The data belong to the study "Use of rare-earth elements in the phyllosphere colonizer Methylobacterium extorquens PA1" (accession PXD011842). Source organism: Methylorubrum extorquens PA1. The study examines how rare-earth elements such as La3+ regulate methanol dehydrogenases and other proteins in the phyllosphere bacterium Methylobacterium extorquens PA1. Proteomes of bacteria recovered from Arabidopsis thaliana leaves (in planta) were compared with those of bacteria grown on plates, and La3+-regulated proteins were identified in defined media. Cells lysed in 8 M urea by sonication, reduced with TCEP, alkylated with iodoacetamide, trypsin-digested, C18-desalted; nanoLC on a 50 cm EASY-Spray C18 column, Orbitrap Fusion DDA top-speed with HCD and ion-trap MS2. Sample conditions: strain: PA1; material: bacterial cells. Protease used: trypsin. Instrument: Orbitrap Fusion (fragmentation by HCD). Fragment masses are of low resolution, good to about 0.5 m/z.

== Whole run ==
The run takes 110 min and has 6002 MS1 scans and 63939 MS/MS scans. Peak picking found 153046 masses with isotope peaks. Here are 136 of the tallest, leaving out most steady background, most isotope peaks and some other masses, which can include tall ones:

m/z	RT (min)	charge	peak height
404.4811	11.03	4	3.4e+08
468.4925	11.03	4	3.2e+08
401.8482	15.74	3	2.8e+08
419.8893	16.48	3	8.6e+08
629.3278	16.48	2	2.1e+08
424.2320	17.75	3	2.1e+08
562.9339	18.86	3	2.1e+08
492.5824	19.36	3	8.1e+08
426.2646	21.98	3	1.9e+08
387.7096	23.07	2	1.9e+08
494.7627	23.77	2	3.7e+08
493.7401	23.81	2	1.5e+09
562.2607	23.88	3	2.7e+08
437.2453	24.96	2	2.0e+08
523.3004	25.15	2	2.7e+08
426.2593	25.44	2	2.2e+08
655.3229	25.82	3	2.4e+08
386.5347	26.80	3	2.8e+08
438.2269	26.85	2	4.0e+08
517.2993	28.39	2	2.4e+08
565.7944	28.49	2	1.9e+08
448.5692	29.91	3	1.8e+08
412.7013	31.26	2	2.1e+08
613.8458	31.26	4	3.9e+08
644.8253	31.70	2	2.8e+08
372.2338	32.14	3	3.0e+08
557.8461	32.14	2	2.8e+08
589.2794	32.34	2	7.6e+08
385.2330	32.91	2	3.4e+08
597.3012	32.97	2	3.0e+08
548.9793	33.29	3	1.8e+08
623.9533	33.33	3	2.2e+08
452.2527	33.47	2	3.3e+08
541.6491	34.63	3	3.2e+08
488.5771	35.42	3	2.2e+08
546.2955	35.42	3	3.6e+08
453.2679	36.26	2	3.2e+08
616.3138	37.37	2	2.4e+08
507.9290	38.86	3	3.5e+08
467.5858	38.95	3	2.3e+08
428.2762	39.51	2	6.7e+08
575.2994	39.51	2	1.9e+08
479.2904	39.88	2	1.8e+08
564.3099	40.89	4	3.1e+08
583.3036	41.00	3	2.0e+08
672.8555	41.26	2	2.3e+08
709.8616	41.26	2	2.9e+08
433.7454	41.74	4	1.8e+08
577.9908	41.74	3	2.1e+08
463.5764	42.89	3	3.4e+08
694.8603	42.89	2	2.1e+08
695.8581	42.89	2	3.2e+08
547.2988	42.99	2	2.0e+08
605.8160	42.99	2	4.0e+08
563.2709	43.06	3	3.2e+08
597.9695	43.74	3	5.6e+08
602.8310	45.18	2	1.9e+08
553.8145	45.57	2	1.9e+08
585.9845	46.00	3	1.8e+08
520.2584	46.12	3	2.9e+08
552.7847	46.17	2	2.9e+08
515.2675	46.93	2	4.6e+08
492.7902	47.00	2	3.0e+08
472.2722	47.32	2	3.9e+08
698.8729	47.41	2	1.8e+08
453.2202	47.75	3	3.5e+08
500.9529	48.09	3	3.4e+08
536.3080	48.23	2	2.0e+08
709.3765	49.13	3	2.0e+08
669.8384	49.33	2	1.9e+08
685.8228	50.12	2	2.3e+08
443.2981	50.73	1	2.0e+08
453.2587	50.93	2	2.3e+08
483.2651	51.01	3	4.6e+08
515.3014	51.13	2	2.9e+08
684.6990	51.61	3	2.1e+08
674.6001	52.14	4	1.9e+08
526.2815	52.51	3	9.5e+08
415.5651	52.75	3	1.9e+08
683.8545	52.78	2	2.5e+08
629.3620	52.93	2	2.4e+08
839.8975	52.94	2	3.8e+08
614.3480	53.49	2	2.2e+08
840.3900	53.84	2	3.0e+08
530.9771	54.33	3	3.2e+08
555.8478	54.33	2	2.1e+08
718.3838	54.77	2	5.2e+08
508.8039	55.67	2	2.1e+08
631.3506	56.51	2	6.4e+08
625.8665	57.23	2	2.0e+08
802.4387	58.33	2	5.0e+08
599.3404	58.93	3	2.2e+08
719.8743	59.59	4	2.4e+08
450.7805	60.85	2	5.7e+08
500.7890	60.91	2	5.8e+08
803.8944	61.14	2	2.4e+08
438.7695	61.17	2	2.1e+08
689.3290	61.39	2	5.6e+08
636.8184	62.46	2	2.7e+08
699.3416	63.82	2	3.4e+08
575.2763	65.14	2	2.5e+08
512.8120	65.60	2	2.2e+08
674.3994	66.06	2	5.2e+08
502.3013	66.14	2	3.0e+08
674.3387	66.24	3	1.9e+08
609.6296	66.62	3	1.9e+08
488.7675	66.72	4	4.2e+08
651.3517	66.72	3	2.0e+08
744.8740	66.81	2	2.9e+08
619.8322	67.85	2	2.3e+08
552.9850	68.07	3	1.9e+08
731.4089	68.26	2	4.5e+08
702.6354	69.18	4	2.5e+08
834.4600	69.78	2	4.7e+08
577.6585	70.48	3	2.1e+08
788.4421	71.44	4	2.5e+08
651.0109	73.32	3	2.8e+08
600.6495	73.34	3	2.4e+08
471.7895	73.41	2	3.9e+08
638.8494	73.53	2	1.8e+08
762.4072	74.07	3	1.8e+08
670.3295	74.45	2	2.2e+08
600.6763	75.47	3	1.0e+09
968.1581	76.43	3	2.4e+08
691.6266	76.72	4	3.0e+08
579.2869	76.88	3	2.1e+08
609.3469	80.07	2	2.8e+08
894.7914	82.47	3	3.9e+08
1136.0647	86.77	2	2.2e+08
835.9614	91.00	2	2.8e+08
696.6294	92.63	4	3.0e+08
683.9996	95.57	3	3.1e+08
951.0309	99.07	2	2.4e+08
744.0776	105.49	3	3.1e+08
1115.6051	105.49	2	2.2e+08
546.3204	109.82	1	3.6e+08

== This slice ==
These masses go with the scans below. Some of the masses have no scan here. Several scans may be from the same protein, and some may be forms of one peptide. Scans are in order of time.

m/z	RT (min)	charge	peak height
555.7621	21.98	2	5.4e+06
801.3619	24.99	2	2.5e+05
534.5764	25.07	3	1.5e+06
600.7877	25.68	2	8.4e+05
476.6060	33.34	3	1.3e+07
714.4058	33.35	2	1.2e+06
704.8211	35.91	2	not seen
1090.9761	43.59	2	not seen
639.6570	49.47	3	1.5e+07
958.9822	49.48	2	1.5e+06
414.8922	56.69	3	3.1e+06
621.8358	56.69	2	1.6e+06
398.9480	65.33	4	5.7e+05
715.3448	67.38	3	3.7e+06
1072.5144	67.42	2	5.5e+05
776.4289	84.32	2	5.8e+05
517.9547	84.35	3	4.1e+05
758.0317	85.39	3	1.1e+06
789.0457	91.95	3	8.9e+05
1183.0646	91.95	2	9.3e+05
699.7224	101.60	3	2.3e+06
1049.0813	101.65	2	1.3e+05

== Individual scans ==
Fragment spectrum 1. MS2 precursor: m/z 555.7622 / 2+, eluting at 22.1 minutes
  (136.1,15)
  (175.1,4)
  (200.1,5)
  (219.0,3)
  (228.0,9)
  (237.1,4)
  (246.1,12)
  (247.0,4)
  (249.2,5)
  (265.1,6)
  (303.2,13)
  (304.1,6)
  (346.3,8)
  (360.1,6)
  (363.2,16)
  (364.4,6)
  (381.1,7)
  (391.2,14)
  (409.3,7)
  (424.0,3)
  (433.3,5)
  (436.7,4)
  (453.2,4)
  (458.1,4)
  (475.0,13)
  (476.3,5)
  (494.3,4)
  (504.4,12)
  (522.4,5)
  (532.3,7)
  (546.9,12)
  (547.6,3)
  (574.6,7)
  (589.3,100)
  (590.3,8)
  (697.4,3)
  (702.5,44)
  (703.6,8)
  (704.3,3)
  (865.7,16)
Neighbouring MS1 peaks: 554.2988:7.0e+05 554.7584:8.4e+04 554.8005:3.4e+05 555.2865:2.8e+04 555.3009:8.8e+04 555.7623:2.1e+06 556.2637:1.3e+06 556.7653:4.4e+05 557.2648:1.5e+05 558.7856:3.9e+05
Peptide call: SGTYLGNDGAR
Confidence: 99%
From: Lectin-like protein BA14k (KEC54_14135, A0AAX3WA32, Methylorubrum extorquens)
Matched peaks: 175.1 y1 | 303.2 y3 | 532.3 y5 | 589.3 y6 | 702.5 y7 | 409.3 b4 | 522.4 b5 | 475.0 y9-H2O 2+ | 391.2 b4-H2O | 504.4 b5-H2O | 381.1 a4 | 228.0 b3-H2O or y2-H2O | 246.1 b3 or y2 | 865.7 y8 or b9 | 546.9 prec-H2O 2+ | 136.1 Imm-Y | 590.3 y6 M+1 | 703.6 y7 M+1

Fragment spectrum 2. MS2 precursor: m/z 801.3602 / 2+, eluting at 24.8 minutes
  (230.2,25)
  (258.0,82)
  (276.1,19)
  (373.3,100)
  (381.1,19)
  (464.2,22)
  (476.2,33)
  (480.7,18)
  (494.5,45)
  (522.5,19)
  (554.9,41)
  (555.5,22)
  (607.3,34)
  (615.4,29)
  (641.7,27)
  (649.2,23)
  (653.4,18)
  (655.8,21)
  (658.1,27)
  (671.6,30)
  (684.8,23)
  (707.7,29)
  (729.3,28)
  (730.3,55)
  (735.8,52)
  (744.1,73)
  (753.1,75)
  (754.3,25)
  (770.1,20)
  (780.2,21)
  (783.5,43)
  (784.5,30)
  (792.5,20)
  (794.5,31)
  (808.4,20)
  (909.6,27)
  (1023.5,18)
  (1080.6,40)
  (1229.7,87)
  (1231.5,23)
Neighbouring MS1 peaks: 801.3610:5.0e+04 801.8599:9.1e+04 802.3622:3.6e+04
Against scan 1, the neutral mass is about 491.20 Da heavier. Shared peaks include scan 1's b5. Shifted by that mass: that scan's y3 to 794.5 (y7 here), y5 to 1023.5 (y9 here), y6 to 1080.6 (y10 here).
Peptide call: SGTYLGNDGARHPC(cam)P
Confidence: 99%
From: Lectin-like protein BA14k (KEC54_14135, A0AAX3WA32, Methylorubrum extorquens)
Matched peaks: 276.1 y2 | 373.3 y3 | 794.5 y7 | 909.6 y8 | 1023.5 y9 | 1080.6 y10 | 522.5 b5 | 808.4 b8 | 1229.7 b12 | 615.4 b12 2+ | 744.1 b14 2+ | 792.5 prec-H2O 2+

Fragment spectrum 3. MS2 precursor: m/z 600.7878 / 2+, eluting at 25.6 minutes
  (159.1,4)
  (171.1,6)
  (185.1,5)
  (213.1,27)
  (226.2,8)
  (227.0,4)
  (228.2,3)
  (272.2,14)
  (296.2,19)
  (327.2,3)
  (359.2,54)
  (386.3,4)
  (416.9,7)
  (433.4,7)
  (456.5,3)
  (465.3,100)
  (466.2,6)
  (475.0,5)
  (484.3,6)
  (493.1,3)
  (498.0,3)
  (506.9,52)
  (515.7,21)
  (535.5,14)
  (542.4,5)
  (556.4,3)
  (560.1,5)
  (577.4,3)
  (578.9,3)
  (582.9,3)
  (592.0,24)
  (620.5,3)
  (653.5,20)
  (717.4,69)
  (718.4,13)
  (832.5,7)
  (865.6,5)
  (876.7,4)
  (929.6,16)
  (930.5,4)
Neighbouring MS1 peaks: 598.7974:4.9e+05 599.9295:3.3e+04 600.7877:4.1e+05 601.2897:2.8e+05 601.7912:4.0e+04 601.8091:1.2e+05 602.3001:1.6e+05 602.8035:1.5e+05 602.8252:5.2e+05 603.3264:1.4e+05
Peptide call: LGTPDPSM(ox)NPR
Confidence: 99%
From: Probable transcriptional regulatory protein Mchl_0946 (Mchl_0946, B7L273, Methylorubrum extorquens)
Matched peaks: 386.3 y3 | 717.4 y6 | 359.2 y6 2+ | 832.5 y7 | 416.9 y7 2+ | 465.3 y8 2+ | 515.7 y9 2+ | 171.1 b2 | 484.3 b5 | 506.9 y9-H2O 2+ | 535.5 y10-H2O 2+ | 272.2 y2 or b3 | 929.6 y8 or b9 | 592.0 prec-H2O 2+ | 718.4 y6 M+1

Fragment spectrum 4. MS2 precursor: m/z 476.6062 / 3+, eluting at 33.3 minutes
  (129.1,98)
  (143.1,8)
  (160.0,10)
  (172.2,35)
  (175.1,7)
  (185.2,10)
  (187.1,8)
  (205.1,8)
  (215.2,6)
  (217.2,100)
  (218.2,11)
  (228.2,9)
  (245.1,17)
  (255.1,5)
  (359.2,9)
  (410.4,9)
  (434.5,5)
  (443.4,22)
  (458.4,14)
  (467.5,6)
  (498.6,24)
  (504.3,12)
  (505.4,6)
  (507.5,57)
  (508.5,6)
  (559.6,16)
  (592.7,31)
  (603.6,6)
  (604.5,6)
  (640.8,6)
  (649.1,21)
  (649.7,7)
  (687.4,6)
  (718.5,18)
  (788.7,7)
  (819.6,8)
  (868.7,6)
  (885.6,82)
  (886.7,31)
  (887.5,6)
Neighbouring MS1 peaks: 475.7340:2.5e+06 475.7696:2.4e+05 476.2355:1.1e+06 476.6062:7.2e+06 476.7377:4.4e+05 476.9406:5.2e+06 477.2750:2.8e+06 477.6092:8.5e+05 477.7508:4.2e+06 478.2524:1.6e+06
Peptide call: MLAVKPTQTVSPR
Confidence: 99%
From: Quinolinate synthase (nadA, A0AAX3W8X3, Methylorubrum extorquens)
Matched peaks: 175.1 y1 | 359.2 y3 | 458.4 y4 | 559.6 y5 | 687.4 y6 | 788.7 y7 | 885.6 y8 | 443.4 y8 2+ | 507.5 y9 2+ | 592.7 y11 2+ | 649.1 y12 2+ | 245.1 b2 | 434.5 y8-H2O 2+ | 498.6 y9-H2O 2+ | 217.2 a2 | 886.7 y8 M+1

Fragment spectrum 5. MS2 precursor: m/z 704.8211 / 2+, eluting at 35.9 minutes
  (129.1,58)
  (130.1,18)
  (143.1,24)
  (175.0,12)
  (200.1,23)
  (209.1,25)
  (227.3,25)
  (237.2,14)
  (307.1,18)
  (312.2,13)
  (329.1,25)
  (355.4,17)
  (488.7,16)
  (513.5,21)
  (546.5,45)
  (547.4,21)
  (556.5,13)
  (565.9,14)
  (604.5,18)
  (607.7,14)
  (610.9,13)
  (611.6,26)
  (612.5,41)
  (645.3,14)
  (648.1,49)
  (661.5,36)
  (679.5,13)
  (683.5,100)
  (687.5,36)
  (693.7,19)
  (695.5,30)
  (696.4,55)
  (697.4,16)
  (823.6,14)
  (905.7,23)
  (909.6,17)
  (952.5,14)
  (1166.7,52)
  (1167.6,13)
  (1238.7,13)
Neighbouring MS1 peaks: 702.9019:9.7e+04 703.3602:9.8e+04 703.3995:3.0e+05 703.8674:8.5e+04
Peptide call: AVGGDGENYEEIR
Confidence: 90%
From: Probable transcriptional regulatory protein Mchl_0946 (Mchl_0946, B7L273, Methylorubrum extorquens)
Matched peaks: 175.0 y1 | 546.5 y4 | 823.6 y6 | 952.5 y7 | 1238.7 y11 | 610.9 y11-H2O 2+ | 143.1 a2 | 200.1 a3 | 547.4 y4 M+1

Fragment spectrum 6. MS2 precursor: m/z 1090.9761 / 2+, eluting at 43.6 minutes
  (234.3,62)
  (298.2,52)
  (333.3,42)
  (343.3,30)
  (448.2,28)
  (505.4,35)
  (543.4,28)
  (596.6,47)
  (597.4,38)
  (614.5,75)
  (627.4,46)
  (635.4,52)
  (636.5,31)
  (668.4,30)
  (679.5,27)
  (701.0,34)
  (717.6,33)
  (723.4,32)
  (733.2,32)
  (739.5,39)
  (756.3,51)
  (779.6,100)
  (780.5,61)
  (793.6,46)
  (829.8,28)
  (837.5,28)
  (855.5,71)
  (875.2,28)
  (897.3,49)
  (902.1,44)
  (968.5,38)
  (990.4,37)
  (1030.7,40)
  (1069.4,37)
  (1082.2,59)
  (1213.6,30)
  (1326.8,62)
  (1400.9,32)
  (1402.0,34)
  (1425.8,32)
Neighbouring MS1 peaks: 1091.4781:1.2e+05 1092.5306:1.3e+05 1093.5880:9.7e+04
Peptide call: SDTEGHEVIC(cam)AQDAYGDVSK
Confidence: 99%
From: Probable transcriptional regulatory protein Mchl_0946 (Mchl_0946, B7L273, Methylorubrum extorquens)
Matched peaks: 234.3 y2 | 333.3 y3 | 448.2 y4 | 505.4 y5 | 668.4 y6 | 739.5 y7 | 1213.6 y11 | 1326.8 y12 | 1425.8 y13 | 875.2 y16 2+ | 627.4 b6 | 756.3 b7 | 855.5 b8 | 968.5 b9 | 837.5 b8-H2O or y8-NH3 | 1082.2 prec-H2O 2+

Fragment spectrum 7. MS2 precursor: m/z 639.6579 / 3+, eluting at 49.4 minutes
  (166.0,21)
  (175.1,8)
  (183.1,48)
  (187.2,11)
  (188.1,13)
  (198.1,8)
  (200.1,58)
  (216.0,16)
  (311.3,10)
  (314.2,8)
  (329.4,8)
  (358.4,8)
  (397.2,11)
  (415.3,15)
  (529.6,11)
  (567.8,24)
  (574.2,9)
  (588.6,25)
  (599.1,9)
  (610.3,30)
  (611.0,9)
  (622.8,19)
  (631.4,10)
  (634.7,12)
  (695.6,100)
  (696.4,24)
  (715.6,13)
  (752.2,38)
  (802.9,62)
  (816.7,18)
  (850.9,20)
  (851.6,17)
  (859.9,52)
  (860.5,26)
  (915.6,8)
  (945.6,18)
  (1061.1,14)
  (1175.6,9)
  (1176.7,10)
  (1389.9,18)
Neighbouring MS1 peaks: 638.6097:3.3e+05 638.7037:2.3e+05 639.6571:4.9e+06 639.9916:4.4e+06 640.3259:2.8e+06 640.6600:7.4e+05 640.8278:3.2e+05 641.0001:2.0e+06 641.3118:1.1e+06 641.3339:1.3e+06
Peptide call: AQNTIDVDDETGEKLIR
Confidence: 99%
From: Probable transcriptional regulatory protein Mchl_0946 (Mchl_0946, B7L273, Methylorubrum extorquens)
Matched peaks: 175.1 y1 | 529.6 y4 | 715.6 y6 | 358.4 y6 2+ | 816.7 y7 | 945.6 y8 | 1175.6 y10 | 588.6 y10 2+ | 1389.9 y12 | 695.6 y12 2+ | 752.2 y13 2+ | 859.9 y15 2+ | 200.1 b2 | 314.2 b3 | 415.3 b4 | 610.3 y16-H2O 3+ | 183.1 b2-NH3 | 397.2 b4-H2O

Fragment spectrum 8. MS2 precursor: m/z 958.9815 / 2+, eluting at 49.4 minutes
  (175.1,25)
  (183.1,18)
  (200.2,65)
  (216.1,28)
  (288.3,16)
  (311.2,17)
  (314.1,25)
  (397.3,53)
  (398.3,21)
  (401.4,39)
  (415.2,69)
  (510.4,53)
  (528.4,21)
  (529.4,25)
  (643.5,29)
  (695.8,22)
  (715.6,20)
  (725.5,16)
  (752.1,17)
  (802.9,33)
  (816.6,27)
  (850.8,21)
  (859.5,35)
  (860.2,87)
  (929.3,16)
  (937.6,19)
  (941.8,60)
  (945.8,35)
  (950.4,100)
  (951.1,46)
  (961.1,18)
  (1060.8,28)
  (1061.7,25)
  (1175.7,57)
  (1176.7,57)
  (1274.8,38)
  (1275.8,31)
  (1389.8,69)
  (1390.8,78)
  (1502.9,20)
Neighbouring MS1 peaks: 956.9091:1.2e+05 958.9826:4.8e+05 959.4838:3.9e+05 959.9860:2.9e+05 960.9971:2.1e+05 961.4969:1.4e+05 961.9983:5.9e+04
Same neutral mass as scan 7, in a different charge state and at about the same time. The peaks in common include scan 7's y6, y7, y8, y10, y12, y12 2+, y13 2+ and y15 2+.
Peptide call: AQNTIDVDDETGEKLIR
Confidence: 99%
From: Probable transcriptional regulatory protein Mchl_0946 (Mchl_0946, B7L273, Methylorubrum extorquens)
Matched peaks: 175.1 y1 | 288.3 y2 | 401.4 y3 | 529.4 y4 | 715.6 y6 | 816.6 y7 | 945.8 y8 | 1060.8 y9 | 1175.7 y10 | 1274.8 y11 | 1389.8 y12 | 695.8 y12 2+ | 1502.9 y13 | 752.1 y13 2+ | 802.9 y14 2+ | 859.5 y15 2+ | 200.2 b2 | 314.1 b3 | 415.2 b4 | 528.4 b5 | 643.5 b6 | 850.8 y15-H2O 2+ | 183.1 b2-NH3 | 397.3 b4-H2O | 510.4 b5-H2O | 725.5 b7-NH3 | 950.4 prec-H2O 2+ | 1275.8 y11 M+1

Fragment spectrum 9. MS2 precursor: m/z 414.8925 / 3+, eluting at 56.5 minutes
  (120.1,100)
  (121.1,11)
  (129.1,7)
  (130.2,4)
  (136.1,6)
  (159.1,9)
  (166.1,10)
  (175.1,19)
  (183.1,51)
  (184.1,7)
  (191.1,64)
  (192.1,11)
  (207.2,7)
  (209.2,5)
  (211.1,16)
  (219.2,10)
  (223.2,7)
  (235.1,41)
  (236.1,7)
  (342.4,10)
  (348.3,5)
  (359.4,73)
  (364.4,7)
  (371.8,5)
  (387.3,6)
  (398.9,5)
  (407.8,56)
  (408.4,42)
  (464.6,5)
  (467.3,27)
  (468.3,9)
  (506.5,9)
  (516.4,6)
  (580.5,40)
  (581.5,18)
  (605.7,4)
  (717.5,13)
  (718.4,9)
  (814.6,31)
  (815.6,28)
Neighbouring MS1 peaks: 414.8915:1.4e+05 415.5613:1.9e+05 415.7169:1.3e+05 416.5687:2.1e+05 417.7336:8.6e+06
Peptide call: AFPLPHIYER
Confidence: 99%
From: Quinolinate synthase (nadA, A0AAX3W8X3, Methylorubrum extorquens)
Matched peaks: 175.1 y1 | 467.3 y3 | 580.5 y4 | 717.5 y5 | 359.4 y5 2+ | 814.6 y6 | 407.8 y6 2+ | 464.6 y7 2+ | 342.4 y8 3+ | 219.2 b2 | 398.9 y6-H2O 2+ | 191.1 a2 | 120.1 Imm-F | 136.1 Imm-Y | 468.3 y3 M+1 | 581.5 y4 M+1

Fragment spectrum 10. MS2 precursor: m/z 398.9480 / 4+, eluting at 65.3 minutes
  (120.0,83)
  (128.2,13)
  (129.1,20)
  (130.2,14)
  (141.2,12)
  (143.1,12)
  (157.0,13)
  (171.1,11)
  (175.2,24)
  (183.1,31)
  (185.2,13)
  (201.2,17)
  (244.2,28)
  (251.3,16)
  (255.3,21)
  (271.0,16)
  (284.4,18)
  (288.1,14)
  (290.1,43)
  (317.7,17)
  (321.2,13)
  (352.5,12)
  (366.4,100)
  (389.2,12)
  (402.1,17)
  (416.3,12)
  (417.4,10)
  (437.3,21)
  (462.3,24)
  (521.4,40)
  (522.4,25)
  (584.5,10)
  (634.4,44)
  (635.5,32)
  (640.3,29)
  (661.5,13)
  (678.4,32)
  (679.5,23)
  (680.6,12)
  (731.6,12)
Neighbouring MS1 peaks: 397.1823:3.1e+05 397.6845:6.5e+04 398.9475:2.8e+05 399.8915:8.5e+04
Peptide call: unknown

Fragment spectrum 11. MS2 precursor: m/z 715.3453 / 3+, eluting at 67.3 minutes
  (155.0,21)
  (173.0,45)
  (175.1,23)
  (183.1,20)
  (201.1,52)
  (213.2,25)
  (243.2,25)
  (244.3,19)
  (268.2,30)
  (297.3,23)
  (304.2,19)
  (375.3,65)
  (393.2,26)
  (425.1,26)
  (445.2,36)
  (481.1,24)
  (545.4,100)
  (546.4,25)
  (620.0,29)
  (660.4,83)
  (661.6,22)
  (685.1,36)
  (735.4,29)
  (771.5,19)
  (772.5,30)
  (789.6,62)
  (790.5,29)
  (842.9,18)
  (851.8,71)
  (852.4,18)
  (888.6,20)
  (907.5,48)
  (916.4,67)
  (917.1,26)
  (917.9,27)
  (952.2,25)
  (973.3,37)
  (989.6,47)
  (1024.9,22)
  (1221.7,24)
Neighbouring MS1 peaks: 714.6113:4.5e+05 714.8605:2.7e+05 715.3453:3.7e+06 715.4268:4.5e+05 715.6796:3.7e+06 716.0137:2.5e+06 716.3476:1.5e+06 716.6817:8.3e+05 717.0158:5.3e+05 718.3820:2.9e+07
Peptide call: EALETMTHEITVEDGLAER
Confidence: 99%
From: Quinolinate synthase (nadA, A0AAX3W8X3, Methylorubrum extorquens)
Matched peaks: 175.1 y1 | 304.2 y2 | 375.3 y3 | 545.4 y5 | 660.4 y6 | 789.6 y7 | 888.6 y8 | 989.6 y9 | 685.1 y12 2+ | 735.4 y13 2+ | 851.8 y15 2+ | 201.1 b2 | 771.5 y7-H2O | 620.0 b11-H2O 2+ | 546.4 y5 M+1 | 661.6 y6 M+1 | 790.5 y7 M+1

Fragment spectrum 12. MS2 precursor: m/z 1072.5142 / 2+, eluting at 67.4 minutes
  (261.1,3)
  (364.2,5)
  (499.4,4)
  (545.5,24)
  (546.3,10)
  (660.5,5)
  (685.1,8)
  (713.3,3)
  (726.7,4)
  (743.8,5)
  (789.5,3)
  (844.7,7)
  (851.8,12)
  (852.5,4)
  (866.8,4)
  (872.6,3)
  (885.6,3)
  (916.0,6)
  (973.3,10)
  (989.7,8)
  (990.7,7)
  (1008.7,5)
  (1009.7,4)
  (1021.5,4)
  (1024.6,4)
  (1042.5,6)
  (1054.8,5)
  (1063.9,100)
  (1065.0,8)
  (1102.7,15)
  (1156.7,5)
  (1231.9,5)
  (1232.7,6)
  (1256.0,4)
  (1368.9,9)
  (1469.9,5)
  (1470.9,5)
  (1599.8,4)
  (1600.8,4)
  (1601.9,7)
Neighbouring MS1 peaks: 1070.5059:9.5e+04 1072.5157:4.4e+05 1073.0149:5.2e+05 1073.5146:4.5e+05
The same neutral mass as scan 11, in a different charge state and at about the same time. The peaks in common include scan 11's y5, y6, y7, y9, y12 2+ and y15 2+.
Peptide call: EALETMTHEITVEDGLAER
Confidence: 99%
From: Quinolinate synthase (nadA, A0AAX3W8X3, Methylorubrum extorquens)
Matched peaks: 545.5 y5 | 660.5 y6 | 789.5 y7 | 989.7 y9 | 1102.7 y10 | 1231.9 y11 | 1368.9 y12 | 685.1 y12 2+ | 1469.9 y13 | 851.8 y15 2+ | 916.0 y16 2+ | 1042.5 b9 | 1599.8 b14 | 726.7 y13-H2O 2+ | 1024.6 b9-H2O | 885.6 a8 | 1063.9 prec-H2O 2+ | 546.3 y5 M+1 | 990.7 y9 M+1 | 1470.9 y13 M+1

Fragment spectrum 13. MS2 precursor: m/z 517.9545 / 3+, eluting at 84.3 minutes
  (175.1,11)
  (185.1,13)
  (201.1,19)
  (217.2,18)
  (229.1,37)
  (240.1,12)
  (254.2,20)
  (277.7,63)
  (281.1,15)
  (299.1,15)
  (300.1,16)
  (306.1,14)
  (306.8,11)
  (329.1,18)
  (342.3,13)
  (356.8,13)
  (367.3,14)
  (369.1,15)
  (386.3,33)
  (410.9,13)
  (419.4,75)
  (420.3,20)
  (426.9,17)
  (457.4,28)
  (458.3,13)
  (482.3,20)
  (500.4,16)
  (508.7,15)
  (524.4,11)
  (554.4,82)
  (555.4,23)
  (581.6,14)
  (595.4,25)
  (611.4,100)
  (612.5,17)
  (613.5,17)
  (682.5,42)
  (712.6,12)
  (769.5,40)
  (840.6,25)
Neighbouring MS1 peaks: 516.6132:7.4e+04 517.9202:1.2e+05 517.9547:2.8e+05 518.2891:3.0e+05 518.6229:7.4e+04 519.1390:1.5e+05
Peptide call: LDLASIVASAGPAGGPR
Confidence: 99%
From: Antitoxin-like ribbon-helix-helix domain-containing protein (KEC54_18645, A0AAX3WAG5, Methylorubrum extorquens)
Matched peaks: 175.1 y1 | 386.3 y4 | 457.4 y5 | 554.4 y6 | 277.7 y6 2+ | 611.4 y7 | 682.5 y8 | 769.5 y9 | 840.6 y10 | 229.1 b2 | 342.3 b3 | 500.4 b5 | 613.5 b6 | 712.6 b7 | 482.3 b5-H2O | 595.4 b6-H2O | 426.9 b9-H2O 2+ | 555.4 y6 M+1

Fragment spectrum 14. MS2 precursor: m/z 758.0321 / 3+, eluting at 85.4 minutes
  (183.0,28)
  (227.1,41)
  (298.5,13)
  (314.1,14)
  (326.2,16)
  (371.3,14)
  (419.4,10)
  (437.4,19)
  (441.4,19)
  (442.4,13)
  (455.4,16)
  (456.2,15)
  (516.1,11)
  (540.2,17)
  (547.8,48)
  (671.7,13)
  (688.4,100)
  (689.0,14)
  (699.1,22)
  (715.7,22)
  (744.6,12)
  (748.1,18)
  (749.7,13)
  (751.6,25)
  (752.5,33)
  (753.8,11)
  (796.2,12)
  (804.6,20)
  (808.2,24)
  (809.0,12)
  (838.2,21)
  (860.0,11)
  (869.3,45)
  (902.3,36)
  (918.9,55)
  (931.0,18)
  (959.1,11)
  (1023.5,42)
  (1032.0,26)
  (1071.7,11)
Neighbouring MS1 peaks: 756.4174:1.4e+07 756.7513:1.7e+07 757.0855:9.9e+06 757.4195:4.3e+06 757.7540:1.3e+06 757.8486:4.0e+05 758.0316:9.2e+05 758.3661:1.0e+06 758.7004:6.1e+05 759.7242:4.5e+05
Peptide call: (pyro)-QVPEVELLTWAGHC(cam)EVHER
Confidence: 90%
From: Quinolinate synthase (nadA, A0AAX3W8X3, Methylorubrum extorquens)
Matched peaks: 441.4 y3 | 540.2 y4 | 1023.5 y8 | 547.8 y9 2+ | 748.1 y12 2+ | 804.6 y13 2+ | 869.3 y14 2+ | 918.9 y15 2+ | 688.4 y17 3+ | 437.4 b4 | 860.0 y14-H2O 2+ | 419.4 b4-H2O | 752.5 prec-H2O 3+

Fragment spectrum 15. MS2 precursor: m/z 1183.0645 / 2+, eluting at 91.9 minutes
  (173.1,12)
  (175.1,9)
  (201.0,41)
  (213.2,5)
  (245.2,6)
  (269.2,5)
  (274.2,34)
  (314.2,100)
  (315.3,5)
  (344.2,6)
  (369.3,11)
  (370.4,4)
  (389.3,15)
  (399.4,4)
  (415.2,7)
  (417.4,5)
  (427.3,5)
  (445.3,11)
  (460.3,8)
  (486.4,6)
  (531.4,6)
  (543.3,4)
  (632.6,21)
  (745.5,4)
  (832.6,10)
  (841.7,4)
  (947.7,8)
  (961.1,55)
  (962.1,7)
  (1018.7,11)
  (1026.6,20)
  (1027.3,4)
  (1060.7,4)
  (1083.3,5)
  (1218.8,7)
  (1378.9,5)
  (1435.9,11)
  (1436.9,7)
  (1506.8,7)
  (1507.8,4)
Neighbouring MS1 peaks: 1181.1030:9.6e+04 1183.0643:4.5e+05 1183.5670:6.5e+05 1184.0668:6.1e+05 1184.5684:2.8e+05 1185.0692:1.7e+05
Peptide call: TVLMPDMAAGC(cam)SLADSITAADVR
Confidence: 99%
From: Quinolinate synthase (nadA, A0AAX3W8X3, Methylorubrum extorquens)
Matched peaks: 175.1 y1 | 274.2 y2 | 389.3 y3 | 460.3 y4 | 531.4 y5 | 632.6 y6 | 745.5 y7 | 832.6 y8 | 947.7 y9 | 1018.7 y10 | 1218.8 y12 | 1378.9 y13 | 1435.9 y14 | 1506.8 y15 | 961.1 y19 2+ | 1026.6 y20 2+ | 1083.3 y21 2+ | 201.0 b2 | 314.2 b3 | 445.3 b4 | 427.3 b4-H2O | 841.7 b8-H2O | 173.1 a2 | 417.4 a4 | 1436.9 y14 M+1 | 1507.8 y15 M+1

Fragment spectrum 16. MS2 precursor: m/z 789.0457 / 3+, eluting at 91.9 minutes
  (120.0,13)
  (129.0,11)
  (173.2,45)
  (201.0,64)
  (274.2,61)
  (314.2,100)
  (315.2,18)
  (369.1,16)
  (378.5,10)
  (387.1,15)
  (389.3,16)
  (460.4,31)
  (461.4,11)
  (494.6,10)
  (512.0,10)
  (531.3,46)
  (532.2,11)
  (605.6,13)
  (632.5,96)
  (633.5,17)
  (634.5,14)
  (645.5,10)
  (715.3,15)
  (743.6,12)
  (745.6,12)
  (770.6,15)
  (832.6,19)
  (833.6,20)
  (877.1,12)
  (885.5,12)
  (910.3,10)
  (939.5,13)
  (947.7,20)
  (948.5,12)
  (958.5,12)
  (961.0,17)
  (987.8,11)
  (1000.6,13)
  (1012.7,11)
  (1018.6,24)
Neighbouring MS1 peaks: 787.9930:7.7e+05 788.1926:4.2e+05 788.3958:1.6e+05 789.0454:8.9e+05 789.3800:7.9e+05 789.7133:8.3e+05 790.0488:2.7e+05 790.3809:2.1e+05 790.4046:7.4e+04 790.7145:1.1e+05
The same neutral mass as scan 15, at another charge and at about the same time. The peaks in common include scan 15's y4, y5, y6, y7, y8, y9, y10 and y19 2+.
Peptide call: TVLMPDMAAGC(cam)SLADSITAADVR
Confidence: 99%
From: Quinolinate synthase (nadA, A0AAX3W8X3, Methylorubrum extorquens)
Matched peaks: 274.2 y2 | 389.3 y3 | 460.4 y4 | 531.3 y5 | 632.5 y6 | 745.6 y7 | 832.6 y8 | 947.7 y9 | 1018.6 y10 | 961.0 y19 2+ | 201.0 b2 | 314.2 b3 | 494.6 b10 2+ | 1000.6 y10-H2O | 173.2 a2 | 461.4 y4 M+1 | 532.2 y5 M+1 | 633.5 y6 M+1 | 948.5 y9 M+1

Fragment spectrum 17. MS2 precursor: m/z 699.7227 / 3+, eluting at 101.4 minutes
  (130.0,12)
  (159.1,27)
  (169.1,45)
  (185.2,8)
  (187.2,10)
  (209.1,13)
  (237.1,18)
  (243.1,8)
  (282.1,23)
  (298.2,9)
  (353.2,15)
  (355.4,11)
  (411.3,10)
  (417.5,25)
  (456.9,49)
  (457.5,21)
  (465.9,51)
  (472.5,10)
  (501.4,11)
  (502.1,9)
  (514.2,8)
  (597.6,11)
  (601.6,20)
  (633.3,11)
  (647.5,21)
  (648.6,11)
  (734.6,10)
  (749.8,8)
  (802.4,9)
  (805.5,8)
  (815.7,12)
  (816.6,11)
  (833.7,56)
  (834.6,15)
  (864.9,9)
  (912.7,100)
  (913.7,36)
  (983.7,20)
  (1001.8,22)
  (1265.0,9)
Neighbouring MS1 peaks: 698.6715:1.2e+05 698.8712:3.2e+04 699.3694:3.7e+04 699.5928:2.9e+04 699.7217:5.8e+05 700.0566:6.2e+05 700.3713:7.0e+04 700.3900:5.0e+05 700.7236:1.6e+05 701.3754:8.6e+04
Peptide call: HVPAIEWPALAPDVEAILR
Confidence: 99%
From: Quinolinate synthase (nadA, A0AAX3W8X3, Methylorubrum extorquens)
Matched peaks: 472.5 y4 | 601.6 y5 | 815.7 y7 | 912.7 y8 | 456.9 y8 2+ | 983.7 y9 | 1265.0 y12 | 647.5 b6 | 833.7 b7 | 417.5 b7 2+ | 465.9 b8 2+ | 1001.8 b9 | 501.4 b9 2+ | 805.5 a7 | 237.1 b2 or y4 2+ | 633.3 y12 2+ or b12-H2O 2+ | 159.1 Imm-W | 648.6 b6 M+1 | 834.6 b7 M+1 | 913.7 y8 M+1

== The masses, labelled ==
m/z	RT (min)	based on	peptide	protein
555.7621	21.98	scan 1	SGTYLGNDGAR	Lectin-like protein BA14k (A0AAX3WA32)
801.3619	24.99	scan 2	SGTYLGNDGARHPC(cam)P	Lectin-like protein BA14k (A0AAX3WA32)
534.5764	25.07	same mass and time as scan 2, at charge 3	SGTYLGNDGARHPC(cam)P	Lectin-like protein BA14k (A0AAX3WA32)
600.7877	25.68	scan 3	LGTPDPSM(ox)NPR	Mchl_0946
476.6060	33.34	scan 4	MLAVKPTQTVSPR	nadA
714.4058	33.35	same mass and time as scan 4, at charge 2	MLAVKPTQTVSPR	nadA
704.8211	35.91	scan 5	AVGGDGENYEEIR	Mchl_0946
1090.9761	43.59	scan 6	SDTEGHEVIC(cam)AQDAYGDVSK	Mchl_0946
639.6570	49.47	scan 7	AQNTIDVDDETGEKLIR	Mchl_0946
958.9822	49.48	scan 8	AQNTIDVDDETGEKLIR	Mchl_0946
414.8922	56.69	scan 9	AFPLPHIYER	nadA
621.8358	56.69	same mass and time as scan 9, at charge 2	AFPLPHIYER	nadA
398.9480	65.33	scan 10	not assigned	-
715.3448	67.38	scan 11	EALETMTHEITVEDGLAER	nadA
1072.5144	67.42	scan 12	EALETMTHEITVEDGLAER	nadA
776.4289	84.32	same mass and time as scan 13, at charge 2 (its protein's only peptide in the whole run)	LDLASIVASAGPAGGPR	Antitoxin-like ribbon-helix-helix domain-containing protein (A0AAX3WAG5) (rests on one peptide)
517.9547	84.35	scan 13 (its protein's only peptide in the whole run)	LDLASIVASAGPAGGPR	Antitoxin-like ribbon-helix-helix domain-containing protein (A0AAX3WAG5) (rests on one peptide)
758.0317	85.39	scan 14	(pyro)-QVPEVELLTWAGHC(cam)EVHER	nadA
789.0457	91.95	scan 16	TVLMPDMAAGC(cam)SLADSITAADVR	nadA
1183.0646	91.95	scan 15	TVLMPDMAAGC(cam)SLADSITAADVR	nadA
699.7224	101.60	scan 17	HVPAIEWPALAPDVEAILR	nadA
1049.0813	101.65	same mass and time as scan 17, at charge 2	HVPAIEWPALAPDVEAILR	nadA

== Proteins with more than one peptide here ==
- Scans 1 and 2: 2 peptides of Lectin-like protein BA14k (KEC54_14135, A0AAX3WA32, Methylorubrum extorquens). These scans cover residues 125-139 of its 139 residues.
- Scans 3, 5, 6, 7 and 8: 4 peptides of Probable transcriptional regulatory protein Mchl_0946 (Mchl_0946, B7L273, Methylorubrum extorquens). These scans cover residues 38-48, 73-85, 165-184 and 202-218 of its 248 residues.
- Scans 4, 9, 11, 12, 14, 15, 16 and 17: 6 peptides of Quinolinate synthase (nadA, A0AAX3W8X3, Methylorubrum extorquens). These scans cover residues 15-24, 28-46, 111-133, 194-212, 306-324 and 332-344 of its 347 residues.